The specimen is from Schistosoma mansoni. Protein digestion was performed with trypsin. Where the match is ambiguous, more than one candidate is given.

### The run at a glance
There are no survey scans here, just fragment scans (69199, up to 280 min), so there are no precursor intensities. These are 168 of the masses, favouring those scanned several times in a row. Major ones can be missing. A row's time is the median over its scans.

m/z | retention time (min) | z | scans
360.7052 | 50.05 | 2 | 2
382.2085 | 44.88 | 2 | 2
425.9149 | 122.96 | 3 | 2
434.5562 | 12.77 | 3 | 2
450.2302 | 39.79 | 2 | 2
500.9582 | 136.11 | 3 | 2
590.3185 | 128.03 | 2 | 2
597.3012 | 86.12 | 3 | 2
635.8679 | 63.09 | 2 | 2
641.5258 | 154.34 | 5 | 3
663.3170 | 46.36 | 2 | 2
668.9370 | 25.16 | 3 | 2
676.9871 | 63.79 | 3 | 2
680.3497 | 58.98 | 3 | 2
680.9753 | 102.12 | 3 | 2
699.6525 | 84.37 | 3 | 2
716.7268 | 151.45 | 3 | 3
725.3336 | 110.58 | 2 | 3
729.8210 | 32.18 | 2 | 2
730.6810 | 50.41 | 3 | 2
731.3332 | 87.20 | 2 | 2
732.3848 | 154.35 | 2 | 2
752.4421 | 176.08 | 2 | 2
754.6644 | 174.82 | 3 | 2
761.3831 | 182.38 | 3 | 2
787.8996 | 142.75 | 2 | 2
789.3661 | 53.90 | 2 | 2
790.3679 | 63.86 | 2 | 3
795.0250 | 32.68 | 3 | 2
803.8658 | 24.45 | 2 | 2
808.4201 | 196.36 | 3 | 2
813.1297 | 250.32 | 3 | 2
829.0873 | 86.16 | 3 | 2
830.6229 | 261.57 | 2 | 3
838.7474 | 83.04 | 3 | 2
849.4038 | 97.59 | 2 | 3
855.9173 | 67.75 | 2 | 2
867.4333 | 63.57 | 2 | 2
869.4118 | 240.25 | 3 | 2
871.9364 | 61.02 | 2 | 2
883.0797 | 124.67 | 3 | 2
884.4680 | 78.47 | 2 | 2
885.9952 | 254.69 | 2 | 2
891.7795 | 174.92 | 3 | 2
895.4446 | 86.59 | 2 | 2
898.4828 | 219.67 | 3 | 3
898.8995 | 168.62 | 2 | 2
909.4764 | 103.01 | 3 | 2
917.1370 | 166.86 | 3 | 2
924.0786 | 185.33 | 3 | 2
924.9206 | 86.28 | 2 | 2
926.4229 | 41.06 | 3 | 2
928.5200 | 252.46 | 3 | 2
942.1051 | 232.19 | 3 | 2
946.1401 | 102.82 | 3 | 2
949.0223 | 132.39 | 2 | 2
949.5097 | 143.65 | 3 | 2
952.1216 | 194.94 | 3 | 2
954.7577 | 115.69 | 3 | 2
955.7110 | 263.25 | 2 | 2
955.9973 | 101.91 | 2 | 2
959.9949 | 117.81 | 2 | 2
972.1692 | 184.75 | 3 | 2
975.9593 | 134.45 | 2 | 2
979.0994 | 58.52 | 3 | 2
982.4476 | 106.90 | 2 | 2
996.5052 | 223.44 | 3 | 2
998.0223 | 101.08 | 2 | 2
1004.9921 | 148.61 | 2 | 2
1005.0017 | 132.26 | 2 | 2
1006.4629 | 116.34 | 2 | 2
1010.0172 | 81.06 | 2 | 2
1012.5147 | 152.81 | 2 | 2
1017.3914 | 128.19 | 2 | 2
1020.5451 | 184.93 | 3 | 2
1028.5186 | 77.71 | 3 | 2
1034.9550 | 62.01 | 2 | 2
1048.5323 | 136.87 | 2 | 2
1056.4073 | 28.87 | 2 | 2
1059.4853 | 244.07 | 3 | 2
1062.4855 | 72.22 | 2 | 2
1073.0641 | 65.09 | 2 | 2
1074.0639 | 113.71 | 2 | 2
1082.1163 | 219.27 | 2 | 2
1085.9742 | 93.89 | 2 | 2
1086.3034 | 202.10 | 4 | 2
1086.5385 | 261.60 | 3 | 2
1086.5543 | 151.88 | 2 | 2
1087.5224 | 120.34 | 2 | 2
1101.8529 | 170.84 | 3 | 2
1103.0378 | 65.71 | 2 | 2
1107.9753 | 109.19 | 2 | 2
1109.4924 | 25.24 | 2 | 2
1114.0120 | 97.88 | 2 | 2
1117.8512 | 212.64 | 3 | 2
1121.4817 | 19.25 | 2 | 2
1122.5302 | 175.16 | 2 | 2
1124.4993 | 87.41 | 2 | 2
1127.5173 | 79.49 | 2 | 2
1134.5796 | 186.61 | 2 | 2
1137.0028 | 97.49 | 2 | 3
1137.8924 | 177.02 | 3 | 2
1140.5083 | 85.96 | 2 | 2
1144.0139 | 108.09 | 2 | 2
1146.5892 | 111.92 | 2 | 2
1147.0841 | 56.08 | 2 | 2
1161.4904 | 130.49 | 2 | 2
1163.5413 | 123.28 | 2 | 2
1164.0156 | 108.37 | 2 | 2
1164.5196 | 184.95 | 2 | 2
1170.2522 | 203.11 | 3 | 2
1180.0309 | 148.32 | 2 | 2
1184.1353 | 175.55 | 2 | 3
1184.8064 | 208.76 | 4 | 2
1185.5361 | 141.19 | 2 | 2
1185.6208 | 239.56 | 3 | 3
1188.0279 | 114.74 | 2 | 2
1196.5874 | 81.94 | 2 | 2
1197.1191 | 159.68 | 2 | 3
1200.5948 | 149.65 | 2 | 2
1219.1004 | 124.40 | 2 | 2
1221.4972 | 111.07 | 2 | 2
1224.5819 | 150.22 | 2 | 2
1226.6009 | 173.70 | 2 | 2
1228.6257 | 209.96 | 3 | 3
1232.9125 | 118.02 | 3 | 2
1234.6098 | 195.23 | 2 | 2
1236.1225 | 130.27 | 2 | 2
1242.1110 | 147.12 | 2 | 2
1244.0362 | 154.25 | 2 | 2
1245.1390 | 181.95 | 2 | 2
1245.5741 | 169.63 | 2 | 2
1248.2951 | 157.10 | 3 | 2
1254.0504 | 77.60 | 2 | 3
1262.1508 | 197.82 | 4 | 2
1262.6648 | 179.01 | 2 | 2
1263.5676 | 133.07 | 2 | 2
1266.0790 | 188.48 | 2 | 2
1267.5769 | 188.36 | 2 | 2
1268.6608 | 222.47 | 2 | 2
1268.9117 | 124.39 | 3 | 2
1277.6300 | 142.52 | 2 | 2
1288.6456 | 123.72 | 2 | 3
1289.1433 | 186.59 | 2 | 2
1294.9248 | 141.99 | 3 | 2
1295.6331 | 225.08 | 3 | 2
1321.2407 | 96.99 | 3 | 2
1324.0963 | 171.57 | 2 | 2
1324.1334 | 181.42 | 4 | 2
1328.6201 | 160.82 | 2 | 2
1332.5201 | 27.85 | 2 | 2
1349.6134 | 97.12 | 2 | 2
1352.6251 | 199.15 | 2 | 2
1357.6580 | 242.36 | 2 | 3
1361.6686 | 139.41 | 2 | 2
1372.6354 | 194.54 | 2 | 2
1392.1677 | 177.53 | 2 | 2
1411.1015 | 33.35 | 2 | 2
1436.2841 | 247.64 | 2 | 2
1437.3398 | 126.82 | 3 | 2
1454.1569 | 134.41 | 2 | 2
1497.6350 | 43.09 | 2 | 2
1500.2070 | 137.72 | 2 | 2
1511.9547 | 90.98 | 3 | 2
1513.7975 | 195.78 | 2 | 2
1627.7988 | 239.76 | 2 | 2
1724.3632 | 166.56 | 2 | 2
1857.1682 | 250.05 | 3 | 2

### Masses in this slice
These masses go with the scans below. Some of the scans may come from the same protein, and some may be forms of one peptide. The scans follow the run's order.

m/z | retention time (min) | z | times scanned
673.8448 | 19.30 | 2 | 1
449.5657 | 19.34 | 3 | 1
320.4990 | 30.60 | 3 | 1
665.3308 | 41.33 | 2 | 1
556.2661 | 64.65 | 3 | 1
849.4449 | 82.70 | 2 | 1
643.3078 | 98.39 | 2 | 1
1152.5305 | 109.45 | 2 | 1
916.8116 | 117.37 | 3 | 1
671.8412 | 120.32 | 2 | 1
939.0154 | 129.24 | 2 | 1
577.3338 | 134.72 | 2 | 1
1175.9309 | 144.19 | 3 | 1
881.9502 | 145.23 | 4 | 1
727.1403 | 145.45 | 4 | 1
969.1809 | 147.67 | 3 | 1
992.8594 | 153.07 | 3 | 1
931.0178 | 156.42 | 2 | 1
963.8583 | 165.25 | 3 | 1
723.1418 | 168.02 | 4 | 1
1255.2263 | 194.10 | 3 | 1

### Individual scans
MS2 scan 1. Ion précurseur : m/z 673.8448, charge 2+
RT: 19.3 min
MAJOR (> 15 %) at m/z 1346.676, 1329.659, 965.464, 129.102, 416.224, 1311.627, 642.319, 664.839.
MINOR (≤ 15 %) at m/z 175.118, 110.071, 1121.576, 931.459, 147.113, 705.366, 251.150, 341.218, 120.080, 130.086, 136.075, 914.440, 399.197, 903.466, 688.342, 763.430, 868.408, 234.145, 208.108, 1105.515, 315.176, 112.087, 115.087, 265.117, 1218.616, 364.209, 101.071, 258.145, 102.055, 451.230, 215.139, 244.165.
Assignments: y1 +R 175.118; y4 +PSG 416.224; y6 +PE 642.319; y8 +PE 868.408; y9 +P 965.464; y10 +R 1121.576; y11 +P 1218.616; b6 705.366; b8 +PE 931.459; y4-NH3 399.197; b2-H2O 208.108; b3-H2O 364.209; b6-NH3 688.342; b8-NH3 914.440; a1 101.071; a8 903.466; p-H2O 2+ 664.839; p 1346.676; immonium E 102.055; immonium R-NH3 112.087
Top hit: QPRPPEPEPSGR
Estimated confidence: almost certain
From: Ceramidase (A0A3Q0KUG7)

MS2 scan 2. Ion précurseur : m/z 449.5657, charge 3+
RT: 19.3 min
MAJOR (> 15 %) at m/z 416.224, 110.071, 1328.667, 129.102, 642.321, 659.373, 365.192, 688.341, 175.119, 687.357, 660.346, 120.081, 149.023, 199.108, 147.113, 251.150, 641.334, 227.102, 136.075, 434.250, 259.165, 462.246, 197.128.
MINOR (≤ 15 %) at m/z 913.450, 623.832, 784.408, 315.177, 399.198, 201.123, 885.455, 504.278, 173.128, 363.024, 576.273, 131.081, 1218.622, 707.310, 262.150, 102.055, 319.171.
Same neutral mass as scan 1, in a different charge state and at about the same time. Recurring here: scan 1's y1, y4, y6 and y11.
Assignments: y1 +R 175.119; y3 +SG 319.171; y4 +P 416.224; y6 +PE 642.321; y11 1218.622; y4-NH3 399.198; b3-NH3 365.192; b4-NH3 462.246; b6-H2O 687.357; b6-NH3 688.341; b7-H2O 784.408; b8-H2O 913.450; immonium E 102.055
Top hit: QPRPPEPEPSGR
Estimated confidence: highly likely
From: Ceramidase (A0A3Q0KUG7)

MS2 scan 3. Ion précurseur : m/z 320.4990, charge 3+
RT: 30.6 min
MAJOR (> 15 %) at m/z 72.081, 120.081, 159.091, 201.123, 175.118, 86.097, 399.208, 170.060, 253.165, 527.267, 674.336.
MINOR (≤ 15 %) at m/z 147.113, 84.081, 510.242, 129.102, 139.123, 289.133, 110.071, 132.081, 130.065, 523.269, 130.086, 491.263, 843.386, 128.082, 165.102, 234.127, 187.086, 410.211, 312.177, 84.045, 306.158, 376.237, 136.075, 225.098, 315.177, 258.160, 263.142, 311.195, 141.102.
Assignments: y1 +R 175.118; y2 +H 312.177; y3 +S 399.208; y4 +Q 527.267; y5 +F 674.336; y4-NH3 510.242; y6-NH3 843.386; a2 258.160; internal-SH 225.098; immonium V 72.081; immonium Q-NH3 84.045; immonium H 110.071; immonium F 120.081; immonium W 159.091
Top hit: VWFQSHR
Estimated confidence: almost certain
From: Ceramidase (A0A3Q0KUG7)

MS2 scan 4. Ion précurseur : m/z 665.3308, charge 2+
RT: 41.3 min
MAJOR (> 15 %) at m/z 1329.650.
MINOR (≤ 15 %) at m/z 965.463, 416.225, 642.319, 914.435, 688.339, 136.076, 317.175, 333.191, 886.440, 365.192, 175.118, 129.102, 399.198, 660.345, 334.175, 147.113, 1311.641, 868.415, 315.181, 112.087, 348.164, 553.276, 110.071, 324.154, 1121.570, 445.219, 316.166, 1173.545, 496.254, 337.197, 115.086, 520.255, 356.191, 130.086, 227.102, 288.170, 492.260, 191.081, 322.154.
Relative to scan 1, this peptide measures about 17.03 Da lighter. The peaks in common include that scan's y1, y4, y6, y8, y9 and y10. Shifted by that mass: that scan's b6 to 688.339, b8 to 914.435.
Assignments: y1 +R 175.118; y4 +PSG 416.225; y6 +PE 642.319; y8 +PE 868.415; y9 +P 965.463; y10 +R 1121.570; b3 +[Gln->pyro-Glu]-QPR 365.192; b6 +PPE 688.339; b8 +PE 914.435; y4-NH3 399.198; b2-H2O 191.081; b3-NH3 348.164; b4-NH3 445.219; a3 337.197; a6 660.345; a8 886.440; p 1329.650; internal-PPE 324.154; immonium R-NH3 112.087
Top hit: [Gln->pyro-Glu]-QPRPPEPEPSGR
Estimated confidence: almost certain
From: Ceramidase (A0A3Q0KUG7)

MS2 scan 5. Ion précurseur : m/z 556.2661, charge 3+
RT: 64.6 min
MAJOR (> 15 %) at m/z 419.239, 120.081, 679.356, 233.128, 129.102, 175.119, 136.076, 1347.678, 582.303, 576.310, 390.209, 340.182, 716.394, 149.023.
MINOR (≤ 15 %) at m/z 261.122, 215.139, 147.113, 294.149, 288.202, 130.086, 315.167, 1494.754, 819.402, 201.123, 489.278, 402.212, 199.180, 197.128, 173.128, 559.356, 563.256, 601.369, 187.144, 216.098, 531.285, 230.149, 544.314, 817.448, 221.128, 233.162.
Assignments: y1 +R 175.119; y3 +SQ 390.209; y4 +V 489.278; y5 +S 576.310; y8 +GGE 819.402; y13 1347.678; y14 +F 1494.754; internal-VSQ 315.167; immonium F 120.081
Top hit: DGFGRPFAGGESVSQR
Estimated confidence: highly likely
From: Ceramidase (A0A3Q0KUG7)

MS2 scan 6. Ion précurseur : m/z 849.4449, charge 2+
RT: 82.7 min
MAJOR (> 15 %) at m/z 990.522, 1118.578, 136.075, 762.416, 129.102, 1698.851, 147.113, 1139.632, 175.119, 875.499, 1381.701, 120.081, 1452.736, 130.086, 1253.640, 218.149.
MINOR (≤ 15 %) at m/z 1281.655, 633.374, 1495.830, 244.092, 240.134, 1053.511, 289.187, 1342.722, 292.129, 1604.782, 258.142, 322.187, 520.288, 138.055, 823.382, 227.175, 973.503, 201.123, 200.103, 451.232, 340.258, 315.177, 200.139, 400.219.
Assignments: y1 +K 147.113; y2 +A 218.149; y3 +A 289.187; y7 823.382; b4 520.288; b5 +L 633.374; b6 +E 762.416; b7 +I 875.499; b8 +D 990.522; b9 +Q 1118.578; b10 +Y 1281.655; y1-H2O 129.102; y1-NH3 130.086; y2-H2O 200.139; y2-NH3 201.123; y4-NH3 400.219; b8-NH3 973.503; internal-QA 200.103; internal-DQ 244.092; internal-QY 292.129; immonium Y 136.075
Top hit: RTYVLEIDQYQAAK
Estimated confidence: almost certain
From: Ceramidase (A0A3Q0KUG7)

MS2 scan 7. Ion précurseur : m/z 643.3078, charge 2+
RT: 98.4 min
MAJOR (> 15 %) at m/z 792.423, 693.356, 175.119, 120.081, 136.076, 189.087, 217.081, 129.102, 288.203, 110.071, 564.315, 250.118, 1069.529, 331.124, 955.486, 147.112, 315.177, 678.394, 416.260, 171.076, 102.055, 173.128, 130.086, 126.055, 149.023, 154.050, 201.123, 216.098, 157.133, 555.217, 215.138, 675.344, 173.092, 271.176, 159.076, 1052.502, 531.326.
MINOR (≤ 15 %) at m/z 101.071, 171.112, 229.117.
Assignments: y1 +R 175.119; y2 +L 288.203; y4 +FE 564.315; y5 +E 693.356; y6 +V 792.423; y7 +Y 955.486; y8 +N 1069.529; b2 +SE 217.081; b3 +N 331.124; y2-NH3 271.176; y5-H2O 675.344; y8-NH3 1052.502; a2 189.087; internal-VE-CO 201.123; internal-VE 229.117; immonium E 102.055; immonium F 120.081; immonium Y 136.076
Top hit: SENYVEFELR
Estimated confidence: almost certain
From: Ceramidase (A0A3Q0KUG7)

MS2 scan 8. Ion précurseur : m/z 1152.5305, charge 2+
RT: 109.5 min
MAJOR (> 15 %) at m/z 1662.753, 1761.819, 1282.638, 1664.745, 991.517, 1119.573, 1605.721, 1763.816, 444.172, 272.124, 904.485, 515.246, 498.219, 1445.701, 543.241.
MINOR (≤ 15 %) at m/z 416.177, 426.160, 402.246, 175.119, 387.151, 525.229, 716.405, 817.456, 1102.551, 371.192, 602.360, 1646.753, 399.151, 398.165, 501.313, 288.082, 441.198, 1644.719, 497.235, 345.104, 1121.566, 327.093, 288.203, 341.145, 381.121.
Assignments: y1 +R 175.119; y2 +I 288.203; y3 +N 402.246; y4 +V 501.313; y5 +T 602.360; y6 +N 716.405; y7 +T 817.456; y8 +S 904.485; y9 +S 991.517; y10 +Q 1119.573; y11 +Y 1282.638; y12 +Y 1445.701; y13 +C[Carbamidomethyl] 1605.721; y14 +G 1662.753; y15 +V 1761.819; b3 +VGD 272.124; b4 +D 387.151; b5 +G 444.172; b6 +V 543.241; y10-NH3 1102.551; b5-H2O 426.160; b6-H2O 525.229; a5 416.177; a6 515.246; internal-GDD 288.082; internal-GDDG 345.104; internal-DGVV 371.192; internal-GC[Carbamidomethyl]Y 381.121
Top hit: VGDDGVVGC[Carbamidomethyl]YYQSSTNTVNIR
Estimated confidence: almost certain
From: Ceramidase (A0A3Q0KUG7)

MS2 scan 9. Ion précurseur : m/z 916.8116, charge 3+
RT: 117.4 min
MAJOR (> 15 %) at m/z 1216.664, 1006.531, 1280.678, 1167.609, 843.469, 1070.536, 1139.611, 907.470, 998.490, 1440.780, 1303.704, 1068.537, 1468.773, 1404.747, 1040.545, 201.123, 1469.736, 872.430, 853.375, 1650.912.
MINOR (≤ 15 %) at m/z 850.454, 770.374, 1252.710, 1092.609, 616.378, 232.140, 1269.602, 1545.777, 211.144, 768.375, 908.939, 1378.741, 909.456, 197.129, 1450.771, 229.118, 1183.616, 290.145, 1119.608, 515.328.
Assignments: y2 +GR 232.140; y5 +GII 515.328; y6 +T 616.378; y8 +SM[Oxidation] 850.454; y9 +G 907.470; y10 +Y 1070.536; y11 +I 1183.616; b9 872.430; b11 +PV 1068.537; b12 +V 1167.609; b13 +I 1280.678; b15 +TS 1468.773; y9-CH4SO 843.469; y10-CH4SO 1006.531; y11-CH4SO 1119.608; y12-CH4SO 1216.664; y13-CH4SO 1303.704; y14-CH4SO 1404.747; b15-H2O 1450.771; a11 1040.545; a12 1139.611; a15 1440.780
Top hit: AGGESVSQRPVVITSPIYGSM[Oxidation]TGIIGR
Estimated confidence: highly likely
From: Ceramidase (A0A3Q0KUG7)

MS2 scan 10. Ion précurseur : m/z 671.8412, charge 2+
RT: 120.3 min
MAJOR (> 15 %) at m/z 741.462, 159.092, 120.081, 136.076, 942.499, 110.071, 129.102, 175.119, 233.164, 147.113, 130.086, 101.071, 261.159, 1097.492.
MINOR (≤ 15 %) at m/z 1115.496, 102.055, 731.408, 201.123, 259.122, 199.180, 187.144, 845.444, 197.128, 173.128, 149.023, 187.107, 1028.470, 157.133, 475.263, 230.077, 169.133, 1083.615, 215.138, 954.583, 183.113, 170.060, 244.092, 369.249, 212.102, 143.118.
Assignments: y1 +R 175.119; y7 731.408; y8 +N 845.444; y9 +P 942.499; a2 187.107; immonium E 102.055; immonium W 159.092
Top hit: DVWPNSGLLGER
Estimated confidence: highly likely
From: Ceramidase (A0A3Q0KUG7)

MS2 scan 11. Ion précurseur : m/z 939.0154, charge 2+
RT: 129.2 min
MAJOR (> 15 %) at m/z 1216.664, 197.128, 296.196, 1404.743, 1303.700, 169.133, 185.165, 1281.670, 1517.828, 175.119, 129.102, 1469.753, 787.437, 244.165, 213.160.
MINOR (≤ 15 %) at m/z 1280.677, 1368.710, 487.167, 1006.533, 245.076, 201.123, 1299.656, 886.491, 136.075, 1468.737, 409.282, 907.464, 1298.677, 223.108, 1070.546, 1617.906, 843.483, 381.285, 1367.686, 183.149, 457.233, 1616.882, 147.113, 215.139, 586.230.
Compared with scan 9, the neutral mass is about 871.40 Da lighter. Recurring here: scan 9's y9 and y10. Moved by the same mass: that scan's b13 to 409.282 (b4 here).
Assignments: y1 +R 175.119; y9 907.464; y10 +Y 1070.546; y12 +PI 1280.677; y13 +S 1367.686; y14 +T 1468.737; b2 +PV 197.128; b3 +V 296.196; b4 +I 409.282; y10-CH4SO 1006.533; y12-CH4SO 1216.664; y13-CH4SO 1303.700; y14-CH4SO 1404.743; y15-CH4SO 1517.828; a2 169.133; a4 381.285; immonium Y 136.075
Top hit: PVVITSPIYGSM[Oxidation]TGIIGR
Estimated confidence: highly likely
From: Ceramidase (A0A3Q0KUG7)

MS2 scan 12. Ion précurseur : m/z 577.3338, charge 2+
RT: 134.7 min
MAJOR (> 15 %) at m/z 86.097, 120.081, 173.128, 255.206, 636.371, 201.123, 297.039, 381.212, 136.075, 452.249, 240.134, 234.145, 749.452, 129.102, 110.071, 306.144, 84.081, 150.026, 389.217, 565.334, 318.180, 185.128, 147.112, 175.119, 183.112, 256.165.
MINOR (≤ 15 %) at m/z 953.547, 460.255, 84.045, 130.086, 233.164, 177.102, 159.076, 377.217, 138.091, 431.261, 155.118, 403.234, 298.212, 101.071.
Assignments: y1 +K 147.112; y2 +S 234.145; y3 +F 381.212; y4 +A 452.249; y5 +L 565.334; y6 +A 636.371; y7 +I 749.452; y9 +GF 953.547; b2 +VT 201.123; y1-H2O 129.102; y1-NH3 130.086; b2-H2O 183.112; b3-H2O 240.134; a2 173.128; internal-TG 159.076; internal-IA 185.128; internal-ALA 256.165; internal-IAL 298.212; internal-TGF 306.144; internal-GFI 318.180; internal-GFIA 389.217; internal-ALAF 403.234; immonium K-NH3 84.081; immonium L/I 86.097; immonium F 120.081
Top hit: VTGFIALAFSK
Estimated confidence: almost certain
From: Ceramidase (A0A3Q0KUG7)

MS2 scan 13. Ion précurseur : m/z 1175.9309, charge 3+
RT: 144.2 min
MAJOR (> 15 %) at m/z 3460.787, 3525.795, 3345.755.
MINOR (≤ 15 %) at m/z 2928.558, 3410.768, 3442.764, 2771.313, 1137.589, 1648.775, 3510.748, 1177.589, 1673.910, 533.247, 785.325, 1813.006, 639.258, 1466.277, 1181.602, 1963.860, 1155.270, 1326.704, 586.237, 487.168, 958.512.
Assignments: b5 533.247; b16 1648.775; y29-CH4SO 2928.558; y33-CH4SO 3345.755
Top hit: DGFGRPFAGGESVSQRPVVITSPIYGSM[Oxidation]TGIIGR as its M+1 isotope
Estimated confidence: about even
From: Ceramidase (A0A3Q0KUG7), if the peptide is right

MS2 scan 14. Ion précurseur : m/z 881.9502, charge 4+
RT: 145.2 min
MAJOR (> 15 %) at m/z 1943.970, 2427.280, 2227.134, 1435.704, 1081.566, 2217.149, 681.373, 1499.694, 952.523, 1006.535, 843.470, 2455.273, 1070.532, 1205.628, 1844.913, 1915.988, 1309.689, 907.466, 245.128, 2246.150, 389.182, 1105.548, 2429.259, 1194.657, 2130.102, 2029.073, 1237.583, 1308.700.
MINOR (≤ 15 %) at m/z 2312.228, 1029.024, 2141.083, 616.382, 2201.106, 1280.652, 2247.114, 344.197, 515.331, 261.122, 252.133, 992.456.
Against scan 9, this peptide measures about 776.36 Da heavier. Shared peaks include that scan's y5, y6, y9 and y10. Shifted by that mass: that scan's b11 to 1844.913 (b18 here), b12 to 1943.970 (b19 here).
Assignments: y5 515.331; y6 +T 616.382; y9 +GSM[Oxidation] 907.466; y10 +Y 1070.532; y12 +PI 1280.652; b7 2+ 389.182; b18 1844.913; b19 +V 1943.970; b20 2+ +I 1029.024; b24 2455.273; b25 2+ +Y 1309.689; y9-CH4SO 843.470; y10-CH4SO 1006.535; b21-NH3 2141.083; b22-H2O 2227.134; a19 1915.988; a24 2427.280
Top hit: DGFGRPFAGGESVSQRPVVITSPIYGSM[Oxidation]TGIIGR
Estimated confidence: highly likely
From: Ceramidase (A0A3Q0KUG7)

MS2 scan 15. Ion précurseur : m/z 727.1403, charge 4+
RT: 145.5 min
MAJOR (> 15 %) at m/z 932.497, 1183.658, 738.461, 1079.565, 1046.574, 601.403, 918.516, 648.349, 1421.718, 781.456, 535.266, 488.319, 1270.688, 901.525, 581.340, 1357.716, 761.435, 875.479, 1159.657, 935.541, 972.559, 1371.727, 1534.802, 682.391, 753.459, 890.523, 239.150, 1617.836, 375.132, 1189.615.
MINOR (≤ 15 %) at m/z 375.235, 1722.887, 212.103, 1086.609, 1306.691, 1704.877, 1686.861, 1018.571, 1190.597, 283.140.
Assignments: y3 +VTR 375.235; y4 +I 488.319; y5 +L 601.403; y6 +H 738.461; y7 +Y 901.525; y8 +A 972.559; y9 +N 1086.609; y10 +P 1183.658; y11 +S 1270.688; y12 +T 1371.727; b5 581.340; b6 +T 682.391; b7 +V 781.456; b8 +H 918.516; b9 +Q 1046.574; b10 +L 1159.657; b11 +M[Oxidation] 1306.691; b12 +D 1421.718; b13 +L 1534.802; b15 +TS 1722.887; b2-NH3 239.150; b12-CH4SO 1357.716; b14-H2O 1617.836; b15-H2O 1704.877; a7 753.459; a8 890.523; internal-PN 212.103; internal-PNA 283.140
Top hit: VRPLDTVHQLM[Oxidation]DLTSPNAYHLIVTR
Estimated confidence: almost certain
From: Ceramidase (A0A3Q0KUG7)

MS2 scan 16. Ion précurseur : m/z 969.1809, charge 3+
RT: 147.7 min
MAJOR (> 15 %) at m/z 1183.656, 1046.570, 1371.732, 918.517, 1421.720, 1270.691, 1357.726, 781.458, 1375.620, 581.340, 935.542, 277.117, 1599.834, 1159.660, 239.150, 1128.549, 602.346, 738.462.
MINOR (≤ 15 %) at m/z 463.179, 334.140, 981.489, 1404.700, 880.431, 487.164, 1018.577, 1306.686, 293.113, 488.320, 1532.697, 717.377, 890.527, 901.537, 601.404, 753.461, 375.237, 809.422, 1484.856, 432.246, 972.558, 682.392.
Same neutral mass as scan 15, in a different charge state, but 2 min later. Shared peaks include scan 15's y4, y5, y6, y7, y8, y10, y11 and y12.
Assignments: y3 +VTR 375.237; y4 +I 488.320; y5 +L 601.404; y6 +H 738.462; y7 +Y 901.537; y8 +A 972.558; y10 +PN 1183.656; y11 +S 1270.691; y12 +T 1371.732; y14 +DL 1599.834; b5 581.340; b6 +T 682.392; b7 +V 781.458; b8 +H 918.517; b9 +Q 1046.570; b10 +L 1159.660; b11 +M[Oxidation] 1306.686; b12 +D 1421.720; b2-NH3 239.150; b12-CH4SO 1357.726; b12-NH3 1404.700; b14-H2O 2+ 809.422; a7 753.461; a8 890.527; a9 1018.577
Top hit: VRPLDTVHQLM[Oxidation]DLTSPNAYHLIVTR
Estimated confidence: almost certain
From: Ceramidase (A0A3Q0KUG7)
Apparently also in the isolation window: ADFEVSC[Carbamidomethyl]FTYDGIDAVK (2+, m/z 968.93): b3 334.140; y4 432.246; b4 463.179; y7 717.377; y9 981.489; y12 1375.620

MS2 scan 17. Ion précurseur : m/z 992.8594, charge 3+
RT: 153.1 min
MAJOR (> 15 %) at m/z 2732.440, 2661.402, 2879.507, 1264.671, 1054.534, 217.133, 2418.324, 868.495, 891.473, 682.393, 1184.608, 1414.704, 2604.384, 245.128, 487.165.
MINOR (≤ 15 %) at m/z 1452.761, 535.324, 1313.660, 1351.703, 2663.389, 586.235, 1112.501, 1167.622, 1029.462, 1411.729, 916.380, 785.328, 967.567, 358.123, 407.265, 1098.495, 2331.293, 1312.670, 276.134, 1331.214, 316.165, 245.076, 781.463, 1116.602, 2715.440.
Assignments: y9 891.473; y10 +Y 1054.534; y11 +I 1167.622; y12 +P 1264.671; y13 +S 1351.703; y14 +T 1452.761; y21 2+ 1116.602; y22 +V 2331.293; y23 +S 2418.324; y25 +GE 2604.384; y26 +G 2661.402; y26 2+ 1331.214; y27 +A 2732.440; y28 +F 2879.507; b2 +PF 245.128; b3 +A 316.165; b13 1312.670; b14 +V 1411.729; y27-NH3 2715.440; a2 217.133; internal-FAG 276.134
Top hit: PFAGGESVSQRPVVITSPIYGSMTGIIGR
Estimated confidence: almost certain
From: Ceramidase (A0A3Q0KUG7)

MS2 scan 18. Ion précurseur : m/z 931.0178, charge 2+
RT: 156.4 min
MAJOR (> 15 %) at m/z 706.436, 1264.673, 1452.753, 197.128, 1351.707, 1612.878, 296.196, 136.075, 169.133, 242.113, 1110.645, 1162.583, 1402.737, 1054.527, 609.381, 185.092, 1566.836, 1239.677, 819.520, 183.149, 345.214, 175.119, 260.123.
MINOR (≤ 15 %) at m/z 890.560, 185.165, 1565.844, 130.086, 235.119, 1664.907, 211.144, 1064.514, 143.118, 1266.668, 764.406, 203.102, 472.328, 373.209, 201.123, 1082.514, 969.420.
Relative to scan 11, the neutral mass is about 16.00 Da lighter. Shared peaks include that scan's b2, b3 and y1. Moved by the same mass: scan 11's y12 to 1264.673, y13 to 1351.707, y14 to 1452.753.
Assignments: y1 +R 175.119; y10 1054.527; y12 +PI 1264.673; y13 +S 1351.707; y14 +T 1452.753; y15 +I 1565.844; y16 +V 1664.907; b2 +PV 197.128; b3 +V 296.196; a2 169.133; internal-PI-CO 183.149; internal-SP 185.092; internal-PI 211.144; immonium Y 136.075; y15 isotope 1566.836
Top hit: PVVITSPIYGSMTGIIGR
Estimated confidence: highly likely
From: Ceramidase (A0A3Q0KUG7)

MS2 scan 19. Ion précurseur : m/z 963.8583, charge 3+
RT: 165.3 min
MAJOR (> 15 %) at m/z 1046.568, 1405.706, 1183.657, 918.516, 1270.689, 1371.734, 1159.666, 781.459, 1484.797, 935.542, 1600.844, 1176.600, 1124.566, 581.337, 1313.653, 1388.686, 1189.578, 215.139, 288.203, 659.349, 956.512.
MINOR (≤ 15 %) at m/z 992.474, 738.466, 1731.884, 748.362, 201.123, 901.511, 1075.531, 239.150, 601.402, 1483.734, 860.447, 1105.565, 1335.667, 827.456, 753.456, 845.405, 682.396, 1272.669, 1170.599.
Against scan 16, this peptide measures about 15.97 Da lighter. The peaks in common include that scan's b8, b9, b10, y5, y6, y10, y11 and y12.
Assignments: y5 601.402; y6 +H 738.466; y7 +Y 901.511; y10 +PNA 1183.657; y11 +S 1270.689; y12 +T 1371.734; y13 +L 1484.797; b5 581.337; b6 +T 682.396; b7 +V 781.459; b8 +H 918.516; b9 +Q 1046.568; b10 +L 1159.666; b12 +MD 1405.706; b2-NH3 239.150; b11-H2O 1272.669; b12-NH3 1388.686; a7 753.456; internal-TV 201.123; internal-LT 215.139
Top hit: VRPLDTVHQLMDLTSPNAYHLIVTR
Estimated confidence: highly likely
From: Ceramidase (A0A3Q0KUG7)

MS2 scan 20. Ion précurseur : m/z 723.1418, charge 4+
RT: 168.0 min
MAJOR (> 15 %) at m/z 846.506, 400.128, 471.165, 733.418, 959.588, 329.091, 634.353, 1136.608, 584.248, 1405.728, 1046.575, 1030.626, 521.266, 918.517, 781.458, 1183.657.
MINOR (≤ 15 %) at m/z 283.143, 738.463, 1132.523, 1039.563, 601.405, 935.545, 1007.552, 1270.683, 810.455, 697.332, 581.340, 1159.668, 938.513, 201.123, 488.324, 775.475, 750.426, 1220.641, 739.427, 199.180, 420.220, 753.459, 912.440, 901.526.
The same neutral mass as scan 19, at another charge, but 3 min later. The peaks in common include that scan's b9, b10, b12, y5, y6, y7, y10 and y11.
Assignments: y4 488.324; y5 +L 601.405; y6 +H 738.463; y7 +Y 901.526; y10 +PNA 1183.657; y11 +S 1270.683; b5 581.340; b7 +TV 781.458; b8 +H 918.517; b9 +Q 1046.575; b10 +L 1159.668; b12 +MD 1405.728; a7 753.459
Top hit: VRPLDTVHQLMDLTSPNAYHLIVTR
Estimated confidence: almost certain
From: Ceramidase (A0A3Q0KUG7)

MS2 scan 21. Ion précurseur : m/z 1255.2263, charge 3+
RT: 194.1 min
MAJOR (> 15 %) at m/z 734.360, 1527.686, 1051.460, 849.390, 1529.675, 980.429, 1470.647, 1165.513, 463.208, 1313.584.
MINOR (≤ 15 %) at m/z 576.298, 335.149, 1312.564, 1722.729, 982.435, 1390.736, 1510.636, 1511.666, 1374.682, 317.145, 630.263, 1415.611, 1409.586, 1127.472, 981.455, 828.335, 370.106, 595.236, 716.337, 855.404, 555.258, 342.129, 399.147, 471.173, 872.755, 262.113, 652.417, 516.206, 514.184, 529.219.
Assignments: y2 +C[Carbamidomethyl]R 335.149; y3 +Q 463.208; y4 +L 576.298; y6 +GT 734.360; y7 +D 849.390; y8 +M 980.429; y9 +A 1051.460; y10 +N 1165.513; y11 +F 1312.564; y13 +GT 1470.647; y14 +G 1527.686; b3 +TTN 317.145; y14-NH3 1510.636; internal-PDE 342.129; internal-PDEE 471.173
Top hit: TTNFYNGPDEELLITDGENLGGTFNAMDGTLQC[Carbamidomethyl]R
Estimated confidence: highly likely
From: Ceramidase (A0A3Q0KUG7)

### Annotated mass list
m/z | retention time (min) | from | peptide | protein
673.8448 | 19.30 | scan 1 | QPRPPEPEPSGR | Ceramidase (A0A3Q0KUG7)
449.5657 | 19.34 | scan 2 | QPRPPEPEPSGR | Ceramidase (A0A3Q0KUG7)
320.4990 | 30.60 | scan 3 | VWFQSHR | Ceramidase (A0A3Q0KUG7)
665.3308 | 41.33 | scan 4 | [Gln->pyro-Glu]-QPRPPEPEPSGR | Ceramidase (A0A3Q0KUG7)
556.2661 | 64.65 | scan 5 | DGFGRPFAGGESVSQR | Ceramidase (A0A3Q0KUG7)
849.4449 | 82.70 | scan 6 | RTYVLEIDQYQAAK | Ceramidase (A0A3Q0KUG7)
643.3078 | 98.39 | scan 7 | SENYVEFELR | Ceramidase (A0A3Q0KUG7)
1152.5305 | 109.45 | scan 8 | VGDDGVVGC[Carbamidomethyl]YYQSSTNTVNIR | Ceramidase (A0A3Q0KUG7)
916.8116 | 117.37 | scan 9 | AGGESVSQRPVVITSPIYGSM[Oxidation]TGIIGR | Ceramidase (A0A3Q0KUG7)
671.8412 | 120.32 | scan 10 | DVWPNSGLLGER | Ceramidase (A0A3Q0KUG7)
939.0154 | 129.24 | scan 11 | PVVITSPIYGSM[Oxidation]TGIIGR | Ceramidase (A0A3Q0KUG7)
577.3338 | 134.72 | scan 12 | VTGFIALAFSK | Ceramidase (A0A3Q0KUG7)
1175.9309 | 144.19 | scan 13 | DGFGRPFAGGESVSQRPVVITSPIYGSM[Oxidation]TGIIGR as its M+1 isotope (only a guess) | Ceramidase (A0A3Q0KUG7), if the peptide is right
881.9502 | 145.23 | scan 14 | DGFGRPFAGGESVSQRPVVITSPIYGSM[Oxidation]TGIIGR | Ceramidase (A0A3Q0KUG7)
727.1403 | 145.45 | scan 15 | VRPLDTVHQLM[Oxidation]DLTSPNAYHLIVTR | Ceramidase (A0A3Q0KUG7)
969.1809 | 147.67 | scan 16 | VRPLDTVHQLM[Oxidation]DLTSPNAYHLIVTR | Ceramidase (A0A3Q0KUG7)
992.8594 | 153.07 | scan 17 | PFAGGESVSQRPVVITSPIYGSMTGIIGR | Ceramidase (A0A3Q0KUG7)
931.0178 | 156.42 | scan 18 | PVVITSPIYGSMTGIIGR | Ceramidase (A0A3Q0KUG7)
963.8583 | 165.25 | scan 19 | VRPLDTVHQLMDLTSPNAYHLIVTR | Ceramidase (A0A3Q0KUG7)
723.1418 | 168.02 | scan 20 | VRPLDTVHQLMDLTSPNAYHLIVTR | Ceramidase (A0A3Q0KUG7)
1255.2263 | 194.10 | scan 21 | TTNFYNGPDEELLITDGENLGGTFNAMDGTLQC[Carbamidomethyl]R | Ceramidase (A0A3Q0KUG7)

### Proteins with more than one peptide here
- Scans 1, 2, 3, 4, 5, 6, 7, 8, 9, 10, 11, 12, 14, 15, 16, 17, 18, 19, 20 and 21: 14 peptides of Ceramidase (A0A3Q0KUG7). These scans cover residues 20-29, 35-45, 49-69, 79-112, 117-141, 148-181, 213-231, 370-383 and 390-401 of its 429 residues. Scan 13 may belong here too.